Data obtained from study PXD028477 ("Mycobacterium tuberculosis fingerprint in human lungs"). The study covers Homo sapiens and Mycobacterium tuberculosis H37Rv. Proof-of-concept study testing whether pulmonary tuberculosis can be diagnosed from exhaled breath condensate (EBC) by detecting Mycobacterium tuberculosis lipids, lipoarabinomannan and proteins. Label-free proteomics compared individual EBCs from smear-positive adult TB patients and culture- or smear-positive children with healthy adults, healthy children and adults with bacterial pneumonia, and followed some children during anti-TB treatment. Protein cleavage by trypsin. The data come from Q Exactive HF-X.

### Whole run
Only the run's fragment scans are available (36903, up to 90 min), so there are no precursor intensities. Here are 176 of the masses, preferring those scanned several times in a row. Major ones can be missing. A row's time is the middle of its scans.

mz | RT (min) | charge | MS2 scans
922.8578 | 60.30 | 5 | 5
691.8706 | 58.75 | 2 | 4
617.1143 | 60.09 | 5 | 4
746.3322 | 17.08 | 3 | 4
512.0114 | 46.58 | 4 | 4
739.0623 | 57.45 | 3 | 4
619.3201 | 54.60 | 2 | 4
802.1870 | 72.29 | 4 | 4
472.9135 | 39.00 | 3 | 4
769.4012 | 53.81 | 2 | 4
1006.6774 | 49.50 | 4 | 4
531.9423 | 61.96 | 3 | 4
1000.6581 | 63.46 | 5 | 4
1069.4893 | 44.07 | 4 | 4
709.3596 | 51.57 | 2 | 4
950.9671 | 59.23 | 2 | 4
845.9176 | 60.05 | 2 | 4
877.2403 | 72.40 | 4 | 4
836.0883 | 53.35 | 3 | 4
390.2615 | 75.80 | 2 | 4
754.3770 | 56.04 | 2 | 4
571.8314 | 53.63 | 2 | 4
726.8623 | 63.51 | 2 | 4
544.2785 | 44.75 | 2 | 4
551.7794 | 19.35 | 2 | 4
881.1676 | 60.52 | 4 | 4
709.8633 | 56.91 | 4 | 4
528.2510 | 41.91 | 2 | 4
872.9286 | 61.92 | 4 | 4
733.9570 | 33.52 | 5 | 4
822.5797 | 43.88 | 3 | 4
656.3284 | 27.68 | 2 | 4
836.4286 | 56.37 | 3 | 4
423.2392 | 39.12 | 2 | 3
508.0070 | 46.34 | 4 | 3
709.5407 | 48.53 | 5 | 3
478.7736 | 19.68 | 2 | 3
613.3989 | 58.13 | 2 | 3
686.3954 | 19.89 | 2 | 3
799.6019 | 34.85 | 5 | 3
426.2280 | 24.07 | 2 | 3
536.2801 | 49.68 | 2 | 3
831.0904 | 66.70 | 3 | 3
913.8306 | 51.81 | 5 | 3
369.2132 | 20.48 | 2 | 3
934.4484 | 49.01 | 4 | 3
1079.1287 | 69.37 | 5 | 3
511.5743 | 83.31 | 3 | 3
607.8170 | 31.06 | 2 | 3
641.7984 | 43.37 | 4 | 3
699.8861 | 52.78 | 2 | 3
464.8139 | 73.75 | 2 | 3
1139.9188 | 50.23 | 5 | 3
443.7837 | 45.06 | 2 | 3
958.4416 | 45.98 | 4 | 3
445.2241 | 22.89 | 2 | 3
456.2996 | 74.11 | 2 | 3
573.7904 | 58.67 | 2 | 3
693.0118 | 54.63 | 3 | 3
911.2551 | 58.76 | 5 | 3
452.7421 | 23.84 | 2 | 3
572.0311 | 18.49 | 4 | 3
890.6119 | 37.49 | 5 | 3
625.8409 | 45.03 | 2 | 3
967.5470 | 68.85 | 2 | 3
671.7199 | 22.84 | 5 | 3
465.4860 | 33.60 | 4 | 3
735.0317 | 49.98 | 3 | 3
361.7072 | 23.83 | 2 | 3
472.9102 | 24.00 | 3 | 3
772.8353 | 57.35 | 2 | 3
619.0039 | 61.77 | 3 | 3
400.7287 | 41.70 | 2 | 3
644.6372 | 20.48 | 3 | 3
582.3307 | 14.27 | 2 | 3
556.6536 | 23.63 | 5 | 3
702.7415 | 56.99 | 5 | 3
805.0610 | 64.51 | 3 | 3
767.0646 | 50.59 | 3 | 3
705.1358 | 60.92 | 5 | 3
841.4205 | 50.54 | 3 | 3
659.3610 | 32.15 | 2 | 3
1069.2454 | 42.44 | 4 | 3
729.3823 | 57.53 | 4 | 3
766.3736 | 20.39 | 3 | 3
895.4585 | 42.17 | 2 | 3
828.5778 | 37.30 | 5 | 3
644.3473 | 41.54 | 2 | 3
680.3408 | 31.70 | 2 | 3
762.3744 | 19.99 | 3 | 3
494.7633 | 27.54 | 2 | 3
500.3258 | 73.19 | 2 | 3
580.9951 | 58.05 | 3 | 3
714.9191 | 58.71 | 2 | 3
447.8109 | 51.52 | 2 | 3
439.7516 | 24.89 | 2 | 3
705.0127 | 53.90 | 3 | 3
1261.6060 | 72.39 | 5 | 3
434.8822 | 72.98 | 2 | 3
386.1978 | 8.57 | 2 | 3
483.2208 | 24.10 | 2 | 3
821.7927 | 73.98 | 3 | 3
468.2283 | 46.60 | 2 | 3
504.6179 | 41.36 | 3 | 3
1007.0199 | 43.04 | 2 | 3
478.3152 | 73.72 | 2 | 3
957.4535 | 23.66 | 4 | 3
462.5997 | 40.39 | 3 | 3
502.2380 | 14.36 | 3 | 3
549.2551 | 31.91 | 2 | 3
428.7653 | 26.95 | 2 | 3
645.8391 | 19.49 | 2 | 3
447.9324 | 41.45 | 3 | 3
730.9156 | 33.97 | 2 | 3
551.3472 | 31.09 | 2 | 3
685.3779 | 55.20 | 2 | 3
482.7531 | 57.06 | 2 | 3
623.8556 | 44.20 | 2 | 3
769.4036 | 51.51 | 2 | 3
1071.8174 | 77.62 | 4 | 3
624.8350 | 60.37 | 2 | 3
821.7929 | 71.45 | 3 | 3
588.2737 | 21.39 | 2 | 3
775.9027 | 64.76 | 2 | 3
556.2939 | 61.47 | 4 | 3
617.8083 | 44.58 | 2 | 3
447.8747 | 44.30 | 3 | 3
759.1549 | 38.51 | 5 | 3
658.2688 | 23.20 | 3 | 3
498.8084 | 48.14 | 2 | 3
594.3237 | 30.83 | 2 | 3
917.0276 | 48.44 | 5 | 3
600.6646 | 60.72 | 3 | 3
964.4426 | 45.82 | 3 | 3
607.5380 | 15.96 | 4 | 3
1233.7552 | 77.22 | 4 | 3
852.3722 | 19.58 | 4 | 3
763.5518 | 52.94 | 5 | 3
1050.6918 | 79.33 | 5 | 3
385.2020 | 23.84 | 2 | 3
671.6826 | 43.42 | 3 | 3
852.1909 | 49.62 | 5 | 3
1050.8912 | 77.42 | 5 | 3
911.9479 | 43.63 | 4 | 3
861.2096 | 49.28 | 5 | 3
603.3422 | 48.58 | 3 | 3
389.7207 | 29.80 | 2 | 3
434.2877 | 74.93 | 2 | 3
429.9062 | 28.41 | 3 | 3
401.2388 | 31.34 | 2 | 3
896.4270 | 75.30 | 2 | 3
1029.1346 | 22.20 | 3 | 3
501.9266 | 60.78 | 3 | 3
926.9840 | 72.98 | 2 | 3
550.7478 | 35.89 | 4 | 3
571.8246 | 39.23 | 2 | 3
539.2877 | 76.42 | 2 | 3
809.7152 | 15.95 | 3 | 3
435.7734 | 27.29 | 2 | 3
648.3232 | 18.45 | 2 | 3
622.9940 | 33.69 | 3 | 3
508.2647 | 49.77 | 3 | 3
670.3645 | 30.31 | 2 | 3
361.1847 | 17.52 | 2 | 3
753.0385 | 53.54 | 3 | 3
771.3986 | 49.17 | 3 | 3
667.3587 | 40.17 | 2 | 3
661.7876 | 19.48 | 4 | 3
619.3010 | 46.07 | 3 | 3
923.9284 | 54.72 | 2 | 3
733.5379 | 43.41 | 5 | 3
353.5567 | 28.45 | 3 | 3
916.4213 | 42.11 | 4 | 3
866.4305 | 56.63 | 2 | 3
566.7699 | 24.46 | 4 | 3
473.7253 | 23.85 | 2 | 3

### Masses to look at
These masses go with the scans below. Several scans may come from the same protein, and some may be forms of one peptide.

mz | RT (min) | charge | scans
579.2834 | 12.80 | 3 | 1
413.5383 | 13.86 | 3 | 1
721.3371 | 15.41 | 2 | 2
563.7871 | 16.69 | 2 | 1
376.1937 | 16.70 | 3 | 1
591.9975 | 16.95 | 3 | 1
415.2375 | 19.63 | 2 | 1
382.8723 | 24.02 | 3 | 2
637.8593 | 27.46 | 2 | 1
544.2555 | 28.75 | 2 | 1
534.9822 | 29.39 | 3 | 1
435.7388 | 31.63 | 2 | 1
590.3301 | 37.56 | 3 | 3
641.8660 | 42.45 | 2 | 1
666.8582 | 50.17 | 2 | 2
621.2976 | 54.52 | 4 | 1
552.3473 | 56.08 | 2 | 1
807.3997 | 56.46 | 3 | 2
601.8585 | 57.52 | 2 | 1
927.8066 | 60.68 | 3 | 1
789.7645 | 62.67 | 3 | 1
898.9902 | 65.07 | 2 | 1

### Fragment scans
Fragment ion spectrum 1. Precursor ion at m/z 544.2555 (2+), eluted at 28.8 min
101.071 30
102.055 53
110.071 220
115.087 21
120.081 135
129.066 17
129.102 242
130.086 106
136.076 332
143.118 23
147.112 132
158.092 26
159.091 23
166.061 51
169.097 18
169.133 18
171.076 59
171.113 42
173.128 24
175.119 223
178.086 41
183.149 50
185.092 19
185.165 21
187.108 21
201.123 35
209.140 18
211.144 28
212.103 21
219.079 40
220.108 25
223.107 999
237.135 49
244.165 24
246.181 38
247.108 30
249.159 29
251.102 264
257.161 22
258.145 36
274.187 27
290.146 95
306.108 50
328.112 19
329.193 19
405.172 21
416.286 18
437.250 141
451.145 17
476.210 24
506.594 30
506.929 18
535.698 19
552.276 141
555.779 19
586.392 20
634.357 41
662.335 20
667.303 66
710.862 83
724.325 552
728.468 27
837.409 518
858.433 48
Peak annotations:
- 175.119: y1 +R
- 274.187: y2 +V
- 437.250: y3 +Y
- 552.276: y4 +D
- 667.303: y5 +D
- 724.325: y6 +G
- 837.409: y7 +L
- 251.102: b2 +SY
- 158.092: y1-NH3
- 257.161: y2-NH3
- 223.107: a2
- 143.118: int LG-CO
- 171.113: int LG
- 451.145: int GDDY
- 136.076: Y immonium
Peptide matches:
- SYLGDDYVR	99%

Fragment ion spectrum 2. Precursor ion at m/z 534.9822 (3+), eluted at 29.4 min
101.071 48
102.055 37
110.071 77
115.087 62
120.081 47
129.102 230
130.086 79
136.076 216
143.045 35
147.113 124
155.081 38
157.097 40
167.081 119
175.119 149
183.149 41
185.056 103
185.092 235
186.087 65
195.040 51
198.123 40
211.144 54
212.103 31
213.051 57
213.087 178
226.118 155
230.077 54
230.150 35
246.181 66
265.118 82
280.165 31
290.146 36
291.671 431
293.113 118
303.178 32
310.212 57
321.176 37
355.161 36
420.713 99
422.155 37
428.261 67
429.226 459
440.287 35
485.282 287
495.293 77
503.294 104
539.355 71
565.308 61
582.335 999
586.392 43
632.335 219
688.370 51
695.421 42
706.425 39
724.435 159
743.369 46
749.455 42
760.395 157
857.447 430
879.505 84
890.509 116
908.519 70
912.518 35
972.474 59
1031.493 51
Peak annotations:
- 175.119: y1 +R
- 428.261: y4 +GPV
- 485.282: y5 +G
- 582.335: y6 +P
- 291.671: y6²⁺
- 695.421: y7 +I
- 879.505: y9 +PS
- 230.150: b2 +KT
- 440.287: b4 +PI
- 539.355: b5 +V
- 724.435: b7 +GQ
- 908.519: b9 +PS
- 565.308: y6-NH3
- 706.425: b7-H2O
- 890.509: b9-H2O
- 212.103: int PGG
- 310.212: int PIV
- 495.293: int PIVGQ
- 101.071: Q immonium
Peptide matches:
- KTPIVGQPSIPGGPVR	99%

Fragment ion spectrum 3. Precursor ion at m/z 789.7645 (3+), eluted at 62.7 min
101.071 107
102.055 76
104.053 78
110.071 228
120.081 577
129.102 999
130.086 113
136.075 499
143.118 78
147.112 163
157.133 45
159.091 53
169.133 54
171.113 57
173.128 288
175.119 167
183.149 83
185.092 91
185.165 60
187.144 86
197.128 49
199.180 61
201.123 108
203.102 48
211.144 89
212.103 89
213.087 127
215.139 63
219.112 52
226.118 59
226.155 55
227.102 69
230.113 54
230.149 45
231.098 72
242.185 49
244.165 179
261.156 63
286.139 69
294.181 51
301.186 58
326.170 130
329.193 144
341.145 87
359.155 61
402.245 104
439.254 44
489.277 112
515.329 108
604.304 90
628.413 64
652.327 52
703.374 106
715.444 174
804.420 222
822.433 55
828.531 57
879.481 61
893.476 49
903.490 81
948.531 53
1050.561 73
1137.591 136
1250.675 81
Peak annotations:
- 175.119: y1 +R
- 402.245: y3 +NL
- 489.277: y4 +S
- 604.304: y5 +D
- 703.374: y6 +V
- 804.420: y7 +T
- 903.490: y8 +V
- 1050.561: y9 +F
- 1137.591: y10 +S
- 1250.675: y11 +L
- 948.531: y17²⁺
- 230.113: b3 +GAT
- 359.155: b4 +E
- 212.103: b3-H2O
- 341.145: b4-H2O
- 101.071: a2
- 102.055: E immonium
- 120.081: F immonium
Peptide matches:
- GATEITTTITKLSFVTVDSNLR	99%

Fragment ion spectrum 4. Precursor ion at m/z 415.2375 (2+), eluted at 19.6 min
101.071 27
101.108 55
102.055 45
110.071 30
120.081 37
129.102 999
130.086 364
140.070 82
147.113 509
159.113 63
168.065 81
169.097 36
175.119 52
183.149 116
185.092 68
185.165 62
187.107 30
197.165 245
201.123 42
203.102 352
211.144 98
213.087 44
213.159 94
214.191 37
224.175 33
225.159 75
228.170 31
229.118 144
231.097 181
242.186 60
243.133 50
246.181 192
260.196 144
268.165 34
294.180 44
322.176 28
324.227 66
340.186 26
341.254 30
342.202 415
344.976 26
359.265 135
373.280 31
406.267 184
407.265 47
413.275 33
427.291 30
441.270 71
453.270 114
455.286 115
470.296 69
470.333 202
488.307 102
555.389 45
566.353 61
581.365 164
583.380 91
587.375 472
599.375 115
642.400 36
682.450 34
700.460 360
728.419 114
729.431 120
Peak annotations:
- 147.113: y1 +K
- 260.196: y2 +I
- 373.280: y3 +I
- 470.333: y4 +P
- 599.375: y5 +E
- 728.419: y6 +E
- 231.097: b2 +TE
- 129.102: y1-H2O
- 130.086: y1-NH3
- 242.186: y2-H2O
- 581.365: y5-H2O
- 213.087: b2-H2O
- 203.102: a2
- 322.176: int EPI-H2O
- 324.227: int PII
- 340.186: int EPI
- 453.270: int EPII
- 101.108: K immonium
- 102.055: E immonium
Peptide matches:
- TEEPIIK	99%
Source protein: a variant or close relative of Periostin (POSTN, Q15063)

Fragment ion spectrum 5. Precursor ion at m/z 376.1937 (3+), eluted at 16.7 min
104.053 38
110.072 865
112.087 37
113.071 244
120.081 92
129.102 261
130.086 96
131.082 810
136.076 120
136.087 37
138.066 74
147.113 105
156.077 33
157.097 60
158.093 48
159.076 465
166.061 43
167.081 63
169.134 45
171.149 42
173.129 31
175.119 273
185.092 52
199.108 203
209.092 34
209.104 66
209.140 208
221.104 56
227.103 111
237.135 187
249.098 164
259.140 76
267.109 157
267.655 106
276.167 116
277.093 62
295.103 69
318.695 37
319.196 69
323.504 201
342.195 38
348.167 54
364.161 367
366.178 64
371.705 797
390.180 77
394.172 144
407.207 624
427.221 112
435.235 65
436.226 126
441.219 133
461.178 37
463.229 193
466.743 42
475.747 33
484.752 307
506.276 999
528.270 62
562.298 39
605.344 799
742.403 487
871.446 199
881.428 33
Peak annotations:
- 175.119: y1 +R
- 276.167: y2 +T
- 407.207: y3 +M
- 506.276: y4 +V
- 605.344: y5 +V
- 742.403: y6 +H
- 371.705: y6²⁺
- 871.446: y7 +E
- 436.226: y7²⁺
- 484.752: y8²⁺ +P
- 323.504: y8³⁺
- 528.270: y9²⁺ +S
- 159.076: b2 +AS
- 158.093: y1-NH3
- 259.140: y2-NH3
- 390.180: y3-NH3
- 427.221: y7-H2O²⁺
- 475.747: y8-H2O²⁺
- 131.082: a2
- 157.097: int SP-CO
- 167.081: int SP-H2O
- 185.092: int SP
- 199.108: int PE-CO
- 209.092: int PE-H2O
- 209.140: int HV-CO
- 227.103: int PE
- 237.135: int HV
- 249.098: int EH-H2O
- 267.109: int EH
- 348.167: int EHV-H2O
- 364.161: int PEH
- 366.178: int EHV
- 463.229: int PEHV
- 562.298: int PEHVV
- 104.053: M immonium
- 110.072: H immonium
- 112.087: R-NH3 immonium
Peptide matches:
- ASPEHVVMTR	99%

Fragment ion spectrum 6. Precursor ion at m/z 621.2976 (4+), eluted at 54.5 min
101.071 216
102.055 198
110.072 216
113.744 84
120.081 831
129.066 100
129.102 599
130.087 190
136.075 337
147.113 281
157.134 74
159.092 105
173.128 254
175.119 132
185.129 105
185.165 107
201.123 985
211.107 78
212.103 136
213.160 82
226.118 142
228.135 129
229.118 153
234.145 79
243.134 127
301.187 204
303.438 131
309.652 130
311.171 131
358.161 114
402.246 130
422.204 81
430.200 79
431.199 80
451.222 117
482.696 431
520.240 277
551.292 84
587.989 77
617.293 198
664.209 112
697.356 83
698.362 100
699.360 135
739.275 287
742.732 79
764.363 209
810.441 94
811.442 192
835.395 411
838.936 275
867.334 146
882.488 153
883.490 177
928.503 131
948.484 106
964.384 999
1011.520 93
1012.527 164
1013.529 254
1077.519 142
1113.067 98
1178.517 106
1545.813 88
Peak annotations:
- 147.113: y1 +K
- 301.187: y3 +GP
- 739.275: y6 +TC(cys)D
- 867.334: y7 +Q
- 964.384: y8 +P
- 482.696: y8²⁺
- 1178.517: y10 +TL
- 520.240: b4
- 617.293: b5 +P
- 764.363: b6 +F
- 835.395: b7 +A
- 948.484: b8 +L
- 1077.519: b9 +E
- 129.102: y1-H2O
- 130.087: y1-NH3
- 226.118: b2-H2O
- 664.209: int PQTC(cys)D
- 101.071: Q immonium
- 102.055: E immonium
- 120.081: F immonium
Peptide matches:
- KDEFPFALEVQTLPQTC(cys)DGPK	85%

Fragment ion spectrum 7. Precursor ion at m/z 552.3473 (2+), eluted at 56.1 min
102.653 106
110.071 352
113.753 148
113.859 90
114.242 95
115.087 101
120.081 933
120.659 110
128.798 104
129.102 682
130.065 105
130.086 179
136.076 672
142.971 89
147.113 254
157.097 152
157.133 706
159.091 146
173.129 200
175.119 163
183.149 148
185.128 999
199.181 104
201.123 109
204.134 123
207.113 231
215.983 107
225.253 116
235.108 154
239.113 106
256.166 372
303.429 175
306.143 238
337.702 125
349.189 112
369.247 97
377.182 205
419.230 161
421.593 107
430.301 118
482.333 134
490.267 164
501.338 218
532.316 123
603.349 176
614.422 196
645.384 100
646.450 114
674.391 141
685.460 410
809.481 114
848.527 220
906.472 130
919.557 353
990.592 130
Peak annotations:
- 147.113: y1 +K
- 204.134: y2 +G
- 430.301: y4 +LL
- 501.338: y5 +A
- 614.422: y6 +L
- 685.460: y7 +A
- 848.527: y8 +Y
- 919.557: y9 +A
- 990.592: y10 +A
- 185.128: b2 +IA
- 256.166: b3 +A
- 419.230: b4 +Y
- 490.267: b5 +A
- 603.349: b6 +L
- 674.391: b7 +A
- 129.102: y1-H2O
- 130.086: y1-NH3
- 157.133: a2
- 207.113: int AY-CO
- 235.108: int AY
- 306.143: int AAY
- 369.247: int ALAL
- 377.182: int AAYA
- 136.076: Y immonium
Peptide matches:
- IAAYALALLGK	99%

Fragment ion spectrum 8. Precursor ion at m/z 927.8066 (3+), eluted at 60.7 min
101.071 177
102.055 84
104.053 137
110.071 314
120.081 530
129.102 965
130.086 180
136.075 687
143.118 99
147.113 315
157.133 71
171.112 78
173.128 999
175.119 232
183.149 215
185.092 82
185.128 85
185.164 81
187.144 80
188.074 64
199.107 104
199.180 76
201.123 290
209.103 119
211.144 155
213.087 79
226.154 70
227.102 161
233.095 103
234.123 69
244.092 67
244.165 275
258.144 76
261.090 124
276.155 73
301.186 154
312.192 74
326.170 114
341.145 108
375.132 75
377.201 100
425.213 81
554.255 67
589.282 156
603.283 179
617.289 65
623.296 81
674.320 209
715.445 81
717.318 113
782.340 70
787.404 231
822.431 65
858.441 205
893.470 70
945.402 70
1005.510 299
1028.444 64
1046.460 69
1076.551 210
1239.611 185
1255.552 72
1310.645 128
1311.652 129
Peak annotations:
- 175.119: y1 +R
- 603.283: y5
- 674.320: y6 +A
- 787.404: y7 +L
- 858.441: y8 +A
- 1005.510: y9 +F
- 1076.551: y10 +A
- 1239.611: y11 +Y
- 1310.645: y12 +A
- 782.340: b8
- 945.402: b9 +Y
- 1046.460: b10 +T
- 623.296: b12²⁺ +KA
- 1028.444: b10-H2O
- 102.055: a1
- 301.186: int TKA
- 101.071: Q immonium
- 110.071: H immonium
- 120.081: F immonium
- 136.075: Y immonium
- 1311.652: y12 M+1
Peptide matches:
- EGSQGSHVYTKALLAYAFALAGNQER	99%

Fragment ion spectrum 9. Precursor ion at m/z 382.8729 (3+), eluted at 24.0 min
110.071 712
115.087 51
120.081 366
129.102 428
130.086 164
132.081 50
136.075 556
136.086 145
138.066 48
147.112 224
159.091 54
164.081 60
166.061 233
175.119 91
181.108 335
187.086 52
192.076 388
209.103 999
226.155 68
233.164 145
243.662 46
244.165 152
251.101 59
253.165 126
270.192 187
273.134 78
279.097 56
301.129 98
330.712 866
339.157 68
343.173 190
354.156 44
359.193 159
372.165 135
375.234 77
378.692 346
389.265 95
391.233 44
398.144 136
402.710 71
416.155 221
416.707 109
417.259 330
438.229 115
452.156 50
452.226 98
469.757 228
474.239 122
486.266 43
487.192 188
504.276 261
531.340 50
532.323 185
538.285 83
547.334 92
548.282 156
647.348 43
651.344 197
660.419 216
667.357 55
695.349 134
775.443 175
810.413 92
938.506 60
Peak annotations:
- 175.119: y1 +R
- 647.348: y6
- 775.443: y7 +K
- 938.506: y8 +Y
- 469.757: y8²⁺
- 538.285: y9²⁺ +H
- 359.193: y9³⁺
- 209.103: b2 +AH
- 372.165: b3 +Y
- 354.156: b3-H2O
- 181.108: a2
- 110.071: H immonium
- 136.075: Y immonium
Peptide matches:
- AHYKAADSKR	95%
Source protein: c-Myc-binding protein (MYCBP, Q99417)

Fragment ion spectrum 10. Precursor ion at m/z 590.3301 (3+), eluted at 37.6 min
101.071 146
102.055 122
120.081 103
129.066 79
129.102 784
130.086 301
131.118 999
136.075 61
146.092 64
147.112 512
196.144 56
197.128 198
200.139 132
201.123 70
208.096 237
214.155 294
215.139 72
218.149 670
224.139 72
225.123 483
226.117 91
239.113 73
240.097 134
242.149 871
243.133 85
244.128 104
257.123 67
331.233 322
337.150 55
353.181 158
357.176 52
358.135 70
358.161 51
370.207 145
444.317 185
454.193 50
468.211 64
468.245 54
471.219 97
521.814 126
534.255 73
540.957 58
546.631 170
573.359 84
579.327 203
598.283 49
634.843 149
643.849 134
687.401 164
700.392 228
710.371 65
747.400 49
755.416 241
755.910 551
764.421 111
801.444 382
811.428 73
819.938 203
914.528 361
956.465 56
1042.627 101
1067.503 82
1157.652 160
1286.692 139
Peak annotations:
- 147.112: y1 +K
- 218.149: y2 +A
- 331.233: y3 +L
- 444.317: y4 +L
- 573.359: y5 +E
- 687.401: y6 +N
- 801.444: y7 +N
- 914.528: y8 +L
- 1042.627: y9 +K
- 521.814: y9²⁺
- 1157.652: y10 +D
- 579.327: y10²⁺
- 1286.692: y11 +E
- 643.849: y11²⁺
- 700.392: y12²⁺ +L
- 764.421: y13²⁺ +Q
- 242.149: b2 +LQ
- 370.207: b3 +Q
- 129.102: y1-H2O
- 130.086: y1-NH3
- 200.139: y2-H2O
- 201.123: y2-NH3
- 634.843: y11-H2O²⁺
- 755.416: y13-H2O²⁺
- 755.910: y13-NH3²⁺
- 819.938: y14-NH3²⁺
- 224.139: b2-H2O
- 225.123: b2-NH3
- 353.181: b3-NH3
- 214.155: a2
- 215.139: int LE-CO
- 243.133: int LE
- 244.128: int DK
- 257.123: int QQ
- 357.176: int NEL
- 358.135: int NNE
- 358.161: int LED
- 471.219: int LNNE
- 101.071: Q immonium
- 102.055: E immonium
Peptide matches:
- LQQLEDKLNNELLAK	99%

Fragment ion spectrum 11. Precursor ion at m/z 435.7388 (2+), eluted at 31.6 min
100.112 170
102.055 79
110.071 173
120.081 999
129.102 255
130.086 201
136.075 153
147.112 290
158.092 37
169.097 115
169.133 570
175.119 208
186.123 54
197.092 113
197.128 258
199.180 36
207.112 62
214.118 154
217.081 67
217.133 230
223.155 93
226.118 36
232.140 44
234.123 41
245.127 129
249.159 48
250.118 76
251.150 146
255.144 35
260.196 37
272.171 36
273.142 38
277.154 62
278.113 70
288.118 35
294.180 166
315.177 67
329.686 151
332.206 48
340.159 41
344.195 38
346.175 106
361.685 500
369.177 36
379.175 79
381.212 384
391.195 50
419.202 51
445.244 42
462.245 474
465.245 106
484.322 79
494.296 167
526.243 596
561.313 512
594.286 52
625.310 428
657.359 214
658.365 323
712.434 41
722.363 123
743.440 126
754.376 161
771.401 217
Peak annotations:
- 147.112: y1 +K
- 294.180: y2 +F
- 381.212: y3 +S
- 494.296: y4 +I
- 657.359: y5 +Y
- 771.401: y6 +N
- 214.118: b2 +VN
- 129.102: y1-H2O
- 130.086: y1-NH3
- 277.154: y2-NH3
- 754.376: y6-NH3
- 197.092: b2-NH3
- 186.123: a2
- 391.195: int NYI
- 120.081: F immonium
- 136.075: Y immonium
Peptide matches:
- VNYISFK	99%

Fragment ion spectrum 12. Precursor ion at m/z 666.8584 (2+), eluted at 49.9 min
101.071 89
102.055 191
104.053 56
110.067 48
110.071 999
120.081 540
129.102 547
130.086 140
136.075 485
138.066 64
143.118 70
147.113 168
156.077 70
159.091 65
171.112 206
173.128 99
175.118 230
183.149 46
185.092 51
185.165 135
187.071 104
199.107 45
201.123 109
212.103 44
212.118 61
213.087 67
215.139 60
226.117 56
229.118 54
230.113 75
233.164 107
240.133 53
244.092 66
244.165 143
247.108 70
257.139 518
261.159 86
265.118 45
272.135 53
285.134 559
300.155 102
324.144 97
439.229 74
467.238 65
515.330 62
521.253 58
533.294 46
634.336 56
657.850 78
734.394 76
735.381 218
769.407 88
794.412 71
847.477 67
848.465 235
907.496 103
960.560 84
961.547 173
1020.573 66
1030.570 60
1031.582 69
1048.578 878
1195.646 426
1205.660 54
Peak annotations:
- 175.118: y1 +R
- 521.253: y4 +MTN
- 634.336: y5 +I
- 735.381: y6 +T
- 848.465: y7 +L
- 961.547: y8 +L
- 1048.578: y9 +S
- 1195.646: y10 +F
- 285.134: b2 +HF
- 272.135: y2-NH3
- 1030.570: y9-H2O
- 467.238: b4-H2O
- 257.139: a2
- 657.850: p-H2O²⁺
- 173.128: int SL-CO
- 201.123: int SL
- 215.139: int LT
- 104.053: M immonium
- 110.071: H immonium
- 120.081: F immonium
- 1031.582: y9-H2O M+1
Peptide matches:
- HFSLLTIMTNR	99%

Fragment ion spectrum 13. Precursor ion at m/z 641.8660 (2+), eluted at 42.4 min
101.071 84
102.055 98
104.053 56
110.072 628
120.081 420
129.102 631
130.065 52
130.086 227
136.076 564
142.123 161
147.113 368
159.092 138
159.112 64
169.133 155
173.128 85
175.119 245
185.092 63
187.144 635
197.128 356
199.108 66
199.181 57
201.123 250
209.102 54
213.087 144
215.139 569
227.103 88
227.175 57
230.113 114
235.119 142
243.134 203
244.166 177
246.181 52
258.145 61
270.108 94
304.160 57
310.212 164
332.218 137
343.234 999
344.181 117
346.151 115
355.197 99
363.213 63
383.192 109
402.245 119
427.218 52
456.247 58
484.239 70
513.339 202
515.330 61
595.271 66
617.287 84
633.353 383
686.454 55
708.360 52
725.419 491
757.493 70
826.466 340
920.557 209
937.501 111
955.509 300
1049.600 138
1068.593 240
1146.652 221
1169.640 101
Peak annotations:
- 147.113: y1 +K
- 246.181: y2 +V
- 343.234: y3 +P
- 513.339: y5 +GI
- 725.419: y7 +PD
- 363.213: y7²⁺
- 826.466: y8 +T
- 955.509: y9 +E
- 1068.593: y10 +I
- 1169.640: y11 +T
- 215.139: b2 +IT
- 129.102: y1-H2O
- 130.086: y1-NH3
- 937.501: y9-H2O
- 197.128: b2-H2O
- 310.212: b3-H2O
- 187.144: a2
- 633.353: p-NH3²⁺
- 185.092: int PD-CO
- 199.108: int TP
- 213.087: int PD
- 243.134: int IE
- 270.108: int PDG
- 344.181: int TIE
- 383.192: int PDGI
- 102.055: E immonium
Peptide matches:
- ITIETPDGIPVK	99%

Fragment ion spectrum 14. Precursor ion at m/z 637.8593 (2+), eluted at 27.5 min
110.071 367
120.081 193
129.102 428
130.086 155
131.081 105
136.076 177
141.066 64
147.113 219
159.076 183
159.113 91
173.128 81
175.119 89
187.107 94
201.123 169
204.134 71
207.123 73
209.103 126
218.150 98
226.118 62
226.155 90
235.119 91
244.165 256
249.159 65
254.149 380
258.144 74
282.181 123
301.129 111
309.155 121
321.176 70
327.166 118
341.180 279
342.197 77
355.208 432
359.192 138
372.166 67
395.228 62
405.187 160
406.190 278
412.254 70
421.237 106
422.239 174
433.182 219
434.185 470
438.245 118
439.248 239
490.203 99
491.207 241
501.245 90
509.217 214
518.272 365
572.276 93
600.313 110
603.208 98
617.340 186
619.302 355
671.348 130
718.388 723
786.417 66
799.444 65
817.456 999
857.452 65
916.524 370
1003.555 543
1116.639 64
Peak annotations:
- 147.113: y1 +K
- 218.150: y2 +A
- 355.208: y3 +H
- 518.272: y4 +Y
- 617.340: y5 +V
- 718.388: y6 +T
- 817.456: y7 +V
- 916.524: y8 +V
- 1003.555: y9 +S
- 1116.639: y10 +L
- 159.076: b2 +GT
- 359.192: b4 +LS
- 129.102: y1-H2O
- 130.086: y1-NH3
- 201.123: y2-NH3
- 501.245: y4-NH3
- 600.313: y5-NH3
- 799.444: y7-H2O
- 141.066: b2-H2O
- 254.149: b3-H2O
- 341.180: b4-H2O
- 131.081: a2
- 244.165: a3
- 159.113: int SV-CO
- 187.107: int SV
- 209.103: int HA
- 301.129: int YH
- 372.166: int YHA
- 110.071: H immonium
- 136.076: Y immonium
Peptide matches:
- GTLSVVTVYHAK	99%

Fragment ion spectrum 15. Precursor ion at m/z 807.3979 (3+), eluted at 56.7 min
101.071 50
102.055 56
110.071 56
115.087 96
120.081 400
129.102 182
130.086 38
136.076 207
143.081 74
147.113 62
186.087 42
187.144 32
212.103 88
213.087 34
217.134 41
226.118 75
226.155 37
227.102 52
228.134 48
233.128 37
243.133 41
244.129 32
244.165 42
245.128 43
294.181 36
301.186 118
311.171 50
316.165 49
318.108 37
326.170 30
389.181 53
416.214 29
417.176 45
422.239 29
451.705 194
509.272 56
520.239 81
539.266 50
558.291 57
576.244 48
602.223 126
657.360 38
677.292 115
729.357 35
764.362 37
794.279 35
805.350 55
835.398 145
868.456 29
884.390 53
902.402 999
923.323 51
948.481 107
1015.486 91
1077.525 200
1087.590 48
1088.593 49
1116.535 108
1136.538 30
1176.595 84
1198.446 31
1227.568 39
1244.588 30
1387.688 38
Against scan 6, this peptide measures about 61.99 Da lighter. Recurring here: scan 6's b4, b6, b7, b8, b9, y1 and y3. Shifted by that mass, divided by the ion's charge: that scan's y6 to 677.292, y7 to 805.350, y8 to 902.402, y8²⁺ to 451.705, y10 to 1116.535.
Peak annotations:
- 147.113: y1 +K
- 244.165: y2 +P
- 301.186: y3 +G
- 416.214: y4 +D
- 576.244: y5 +C(cam)
- 677.292: y6 +T
- 805.350: y7 +Q
- 902.402: y8 +P
- 451.705: y8²⁺
- 1015.486: y9 +L
- 1116.535: y10 +T
- 1244.588: y11 +Q
- 244.129: b2 +KD
- 520.239: b4 +EF
- 764.362: b6 +PF
- 835.398: b7 +A
- 948.481: b8 +L
- 1077.525: b9 +E
- 539.266: b9²⁺
- 1176.595: b10 +V
- 129.102: y1-H2O
- 130.086: y1-NH3
- 226.155: y2-H2O
- 884.390: y8-H2O
- 1227.568: y11-NH3
- 226.118: b2-H2O
- 227.102: b2-NH3
- 1387.688: b12-H2O
- 217.134: int FP-CO
- 228.134: int VQ
- 243.133: int LE
- 245.128: int FP
- 316.165: int PFA
- 558.291: int PFALE
- 602.223: int PQTC(cam)D
- 657.360: int PFALEV
- 101.071: Q immonium
- 102.055: E immonium
- 120.081: F immonium
Peptide matches:
- KDEFPFALEVQTLPQTC(cam)DGPK	99%

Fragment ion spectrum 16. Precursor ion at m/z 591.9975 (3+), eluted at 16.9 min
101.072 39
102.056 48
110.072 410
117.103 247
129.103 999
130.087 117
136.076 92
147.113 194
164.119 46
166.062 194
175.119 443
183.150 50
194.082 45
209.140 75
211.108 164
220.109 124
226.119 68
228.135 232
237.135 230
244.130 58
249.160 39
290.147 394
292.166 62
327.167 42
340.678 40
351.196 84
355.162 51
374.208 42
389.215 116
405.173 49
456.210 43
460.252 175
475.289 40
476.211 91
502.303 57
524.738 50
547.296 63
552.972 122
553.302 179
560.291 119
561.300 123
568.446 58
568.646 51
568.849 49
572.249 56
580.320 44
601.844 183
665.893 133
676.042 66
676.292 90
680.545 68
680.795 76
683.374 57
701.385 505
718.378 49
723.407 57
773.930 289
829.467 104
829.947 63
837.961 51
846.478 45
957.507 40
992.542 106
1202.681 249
Peak annotations:
- 147.113: y1 +K
- 475.289: y4 +QTV
- 701.385: y6 +PE
- 351.196: y6²⁺
- 992.542: y8 +YK
- 1202.681: y10 +PI
- 601.844: y10²⁺
- 665.893: y11²⁺ +K
- 723.407: y12²⁺ +D
- 773.930: y13²⁺ +T
- 837.961: y14²⁺ +Q
- 228.135: b2 +VQ
- 129.103: y1-H2O
- 130.087: y1-NH3
- 683.374: y6-H2O
- 211.108: b2-NH3
- 355.162: int PEQ
- 374.208: int PIY
- 456.210: int PEQT
- 502.303: int KPIY
- 101.072: Q immonium
- 102.056: E immonium
- 136.076: Y immonium
Peptide matches:
- VQTDKPIYKPEQTVK	99%

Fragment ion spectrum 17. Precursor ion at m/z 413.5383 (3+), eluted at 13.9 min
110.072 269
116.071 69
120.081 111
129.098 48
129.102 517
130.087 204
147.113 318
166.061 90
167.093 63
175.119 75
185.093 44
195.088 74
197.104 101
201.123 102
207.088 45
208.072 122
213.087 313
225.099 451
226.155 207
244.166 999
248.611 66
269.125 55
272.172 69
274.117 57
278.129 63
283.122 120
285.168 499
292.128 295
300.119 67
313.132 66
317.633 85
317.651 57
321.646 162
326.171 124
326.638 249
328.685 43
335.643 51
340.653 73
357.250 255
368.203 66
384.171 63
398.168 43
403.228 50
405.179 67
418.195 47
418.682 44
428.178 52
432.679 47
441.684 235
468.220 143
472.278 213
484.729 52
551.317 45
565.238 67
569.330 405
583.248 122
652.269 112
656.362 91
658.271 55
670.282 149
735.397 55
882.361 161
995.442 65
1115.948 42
Peak annotations:
- 147.113: y1 +K
- 244.166: y2 +P
- 357.250: y3 +L
- 472.278: y4 +D
- 569.330: y5 +P
- 285.168: y5²⁺
- 656.362: y6 +S
- 328.685: y6²⁺
- 225.099: b2 +SH
- 468.220: b4 +KD
- 583.248: b5 +D
- 292.128: b5²⁺
- 670.282: b6 +S
- 335.643: b6²⁺
- 384.171: b7²⁺ +P
- 882.361: b8 +D
- 441.684: b8²⁺
- 995.442: b9 +L
- 129.102: y1-H2O
- 130.087: y1-NH3
- 226.155: y2-H2O
- 551.317: y5-H2O
- 207.088: b2-H2O
- 565.238: b5-H2O
- 283.122: b5-H2O²⁺
- 652.269: b6-H2O
- 326.638: b6-H2O²⁺
- 432.679: b8-H2O²⁺
- 197.104: a2
- 185.093: int SP
- 213.087: int PD
- 300.119: int DSP
- 326.171: int PDL
- 110.072: H immonium
Peptide matches:
- SHKDDSPDLPK	99%

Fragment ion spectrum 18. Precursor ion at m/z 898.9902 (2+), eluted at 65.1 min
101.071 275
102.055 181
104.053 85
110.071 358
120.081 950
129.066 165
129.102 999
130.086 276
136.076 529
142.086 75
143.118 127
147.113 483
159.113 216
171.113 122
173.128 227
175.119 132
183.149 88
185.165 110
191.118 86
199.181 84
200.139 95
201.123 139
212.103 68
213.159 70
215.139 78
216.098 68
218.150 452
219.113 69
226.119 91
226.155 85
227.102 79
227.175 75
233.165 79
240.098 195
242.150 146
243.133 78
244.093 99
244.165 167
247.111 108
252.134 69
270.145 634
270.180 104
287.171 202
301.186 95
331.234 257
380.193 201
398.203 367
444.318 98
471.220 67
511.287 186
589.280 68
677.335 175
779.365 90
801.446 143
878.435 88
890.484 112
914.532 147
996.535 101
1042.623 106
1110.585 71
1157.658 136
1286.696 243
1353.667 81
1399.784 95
Relative to scan 10, this peptide measures about 28.00 Da heavier. Shared peaks include scan 10's y2, y3, y4, y7, y8, y9, y10 and y11. Moved by the same mass: scan 10's b2 to 270.145, b3 to 398.203.
Peak annotations:
- 147.113: y1 +K
- 218.150: y2 +A
- 331.234: y3 +L
- 444.318: y4 +L
- 801.446: y7 +NNE
- 914.532: y8 +L
- 1042.623: y9 +K
- 1157.658: y10 +D
- 1286.696: y11 +E
- 1399.784: y12 +L
- 142.086: b1 +(fo)-L
- 270.145: b2 +Q
- 398.203: b3 +Q
- 511.287: b4 +L
- 996.535: b8
- 1110.585: b9 +N
- 1353.667: b11 +NE
- 677.335: b11²⁺
- 129.102: y1-H2O
- 130.086: y1-NH3
- 200.139: y2-H2O
- 201.123: y2-NH3
- 252.134: b2-H2O
- 380.193: b3-H2O
- 242.150: a2
- 890.484: p-NH3²⁺
- 199.181: int LL-CO
- 215.139: int LE-CO
- 216.098: int NE-CO
- 227.175: int LL
- 243.133: int LE
- 244.093: int NE
- 471.220: int LNNE
- 101.071: Q immonium
- 102.055: E immonium
Peptide matches:
- (fo)-LQQLEDKLNNELLAK	85%

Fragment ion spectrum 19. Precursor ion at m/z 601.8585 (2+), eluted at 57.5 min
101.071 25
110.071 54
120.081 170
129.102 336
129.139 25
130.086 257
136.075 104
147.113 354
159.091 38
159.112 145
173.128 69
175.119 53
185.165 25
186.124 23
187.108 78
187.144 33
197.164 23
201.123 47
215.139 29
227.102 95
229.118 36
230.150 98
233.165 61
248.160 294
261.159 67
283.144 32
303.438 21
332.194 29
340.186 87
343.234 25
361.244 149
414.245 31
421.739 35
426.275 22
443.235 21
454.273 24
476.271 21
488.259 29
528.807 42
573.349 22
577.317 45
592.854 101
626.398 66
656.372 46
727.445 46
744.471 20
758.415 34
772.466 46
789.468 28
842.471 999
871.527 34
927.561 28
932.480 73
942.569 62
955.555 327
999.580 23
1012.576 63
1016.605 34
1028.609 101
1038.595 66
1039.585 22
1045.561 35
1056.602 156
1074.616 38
Peak annotations:
- 147.113: y1 +K
- 476.271: y4 +TVE
- 789.468: y7 +ILS
- 201.123: b2 +IS
- 414.245: b4 +GR
- 727.445: b7 +ILS
- 927.561: b9 +TV
- 1056.602: b10 +E
- 528.807: b10²⁺
- 129.102: y1-H2O
- 130.086: y1-NH3
- 1038.595: b10-H2O
- 1039.585: b10-NH3
- 173.128: a2
- 230.150: a3
- 1028.609: a10
- 592.854: p-H2O²⁺
Peptide matches:
- ISGRILSTVEK	98%
Source protein: Neurobeachin-like protein 1 (NBEAL1, Q6ZS30)

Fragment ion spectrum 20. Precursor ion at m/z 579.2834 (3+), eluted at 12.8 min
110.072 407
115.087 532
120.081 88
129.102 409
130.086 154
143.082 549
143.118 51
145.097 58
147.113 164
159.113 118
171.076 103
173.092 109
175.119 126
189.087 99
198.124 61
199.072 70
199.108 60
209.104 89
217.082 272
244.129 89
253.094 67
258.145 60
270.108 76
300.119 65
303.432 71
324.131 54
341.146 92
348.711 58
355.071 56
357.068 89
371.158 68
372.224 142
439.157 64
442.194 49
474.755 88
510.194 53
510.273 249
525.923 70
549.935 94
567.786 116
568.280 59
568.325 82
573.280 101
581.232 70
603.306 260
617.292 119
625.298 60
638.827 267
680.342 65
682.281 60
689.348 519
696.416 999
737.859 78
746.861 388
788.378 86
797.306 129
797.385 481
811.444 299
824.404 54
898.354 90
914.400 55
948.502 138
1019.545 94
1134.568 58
Peak annotations:
- 147.113: y1 +K
- 372.224: y4 +PGA
- 696.416: y7 +PAR
- 348.711: y7²⁺
- 811.444: y8 +D
- 948.502: y9 +H
- 474.755: y9²⁺
- 1019.545: y10 +A
- 510.273: y10²⁺
- 1134.568: y11 +D
- 567.786: y11²⁺
- 603.306: y12²⁺ +A
- 638.827: y13²⁺ +A
- 689.348: y14²⁺ +T
- 746.861: y15²⁺ +D
- 797.385: y16²⁺ +T
- 143.082: b2 +AA
- 244.129: b3 +T
- 129.102: y1-H2O
- 130.086: y1-NH3
- 258.145: y3-NH3
- 680.342: y14-H2O²⁺
- 737.859: y15-H2O²⁺
- 788.378: y16-H2O²⁺
- 341.146: b4-H2O
- 442.194: b5-H2O
- 115.087: a2
- 573.280: p-H2O³⁺
- 145.097: int AT-CO
- 173.092: int AT
- 189.087: int TD-CO
- 199.072: int TD-H2O
- 209.104: int AH
- 217.082: int TD
- 253.094: int HD
- 324.131: int DAH
- 439.157: int DAHD
- 110.072: H immonium
Peptide matches:
- AATDTAADAHDPARPGAK	99%

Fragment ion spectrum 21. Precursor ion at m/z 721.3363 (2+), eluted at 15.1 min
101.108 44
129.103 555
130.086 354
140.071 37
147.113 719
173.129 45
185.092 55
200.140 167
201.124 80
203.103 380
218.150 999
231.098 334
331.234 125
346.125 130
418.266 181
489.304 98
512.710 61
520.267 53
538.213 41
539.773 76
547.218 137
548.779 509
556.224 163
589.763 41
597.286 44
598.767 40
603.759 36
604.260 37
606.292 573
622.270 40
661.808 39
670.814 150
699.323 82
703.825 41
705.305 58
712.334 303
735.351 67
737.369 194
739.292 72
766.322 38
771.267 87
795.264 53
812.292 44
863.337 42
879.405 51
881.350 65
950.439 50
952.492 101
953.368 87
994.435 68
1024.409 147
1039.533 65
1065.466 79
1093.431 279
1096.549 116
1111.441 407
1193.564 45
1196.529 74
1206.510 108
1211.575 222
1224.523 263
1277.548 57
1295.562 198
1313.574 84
Peak annotations: nothing assigned
Peptide matches: no confident match

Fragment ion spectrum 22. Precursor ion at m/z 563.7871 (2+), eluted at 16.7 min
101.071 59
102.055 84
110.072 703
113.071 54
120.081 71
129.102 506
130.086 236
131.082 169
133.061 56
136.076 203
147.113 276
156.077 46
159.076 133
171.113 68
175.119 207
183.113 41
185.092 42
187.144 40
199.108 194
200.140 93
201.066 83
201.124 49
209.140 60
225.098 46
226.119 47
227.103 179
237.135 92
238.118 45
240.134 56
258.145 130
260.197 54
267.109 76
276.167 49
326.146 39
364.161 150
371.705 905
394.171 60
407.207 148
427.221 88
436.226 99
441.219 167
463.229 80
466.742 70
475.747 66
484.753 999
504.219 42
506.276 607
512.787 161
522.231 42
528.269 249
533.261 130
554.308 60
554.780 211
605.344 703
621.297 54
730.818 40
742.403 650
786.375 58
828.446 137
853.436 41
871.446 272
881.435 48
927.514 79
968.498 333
Same neutral mass as scan 5, at another charge and at about the same time. The peaks in common include that scan's y4, y5, y6, y6²⁺, y7, y7²⁺, y8²⁺ and y9²⁺.
Peak annotations:
- 175.119: y1 +R
- 276.167: y2 +T
- 407.207: y3 +M
- 506.276: y4 +V
- 605.344: y5 +V
- 742.403: y6 +H
- 371.705: y6²⁺
- 871.446: y7 +E
- 436.226: y7²⁺
- 968.498: y8 +P
- 484.753: y8²⁺
- 528.269: y9²⁺ +S
- 159.076: b2 +AS
- 522.231: b5 +PEH
- 621.297: b6 +V
- 853.436: y7-H2O
- 427.221: y7-H2O²⁺
- 475.747: y8-H2O²⁺
- 238.118: b3-H2O
- 504.219: b5-H2O
- 131.082: a2
- 554.780: p-H2O²⁺
- 185.092: int SP
- 199.108: int PE-CO
- 209.140: int HV-CO
- 227.103: int PE
- 237.135: int HV
- 267.109: int EH
- 364.161: int PEH
- 463.229: int PEHV
- 102.055: E immonium
- 110.072: H immonium
Peptide matches:
- ASPEHVVMTR	99%

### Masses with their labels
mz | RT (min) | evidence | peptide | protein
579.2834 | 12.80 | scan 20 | AATDTAADAHDPARPGAK | -
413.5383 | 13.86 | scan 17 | SHKDDSPDLPK | -
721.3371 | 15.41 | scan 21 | unlabelled | -
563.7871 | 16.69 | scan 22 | ASPEHVVMTR | -
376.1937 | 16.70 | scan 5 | ASPEHVVMTR | -
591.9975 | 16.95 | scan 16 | VQTDKPIYKPEQTVK | -
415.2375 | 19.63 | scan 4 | TEEPIIK | a variant or close relative of POSTN
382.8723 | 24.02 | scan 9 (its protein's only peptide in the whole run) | AHYKAADSKR | MYCBP (rests on one peptide)
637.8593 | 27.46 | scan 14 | GTLSVVTVYHAK | -
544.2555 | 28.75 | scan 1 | SYLGDDYVR | -
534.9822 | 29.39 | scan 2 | KTPIVGQPSIPGGPVR | -
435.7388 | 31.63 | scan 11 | VNYISFK | -
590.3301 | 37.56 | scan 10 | LQQLEDKLNNELLAK | -
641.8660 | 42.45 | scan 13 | ITIETPDGIPVK | -
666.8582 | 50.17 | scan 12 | HFSLLTIMTNR | -
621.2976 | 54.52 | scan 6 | KDEFPFALEVQTLPQTC(cys)DGPK | -
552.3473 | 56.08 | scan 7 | IAAYALALLGK | -
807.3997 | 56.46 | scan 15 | KDEFPFALEVQTLPQTC(cam)DGPK | -
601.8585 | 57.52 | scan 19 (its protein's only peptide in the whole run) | ISGRILSTVEK | NBEAL1 (rests on one peptide)
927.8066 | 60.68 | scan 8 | EGSQGSHVYTKALLAYAFALAGNQER | -
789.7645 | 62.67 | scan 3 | GATEITTTITKLSFVTVDSNLR | -
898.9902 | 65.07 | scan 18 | (fo)-LQQLEDKLNNELLAK | -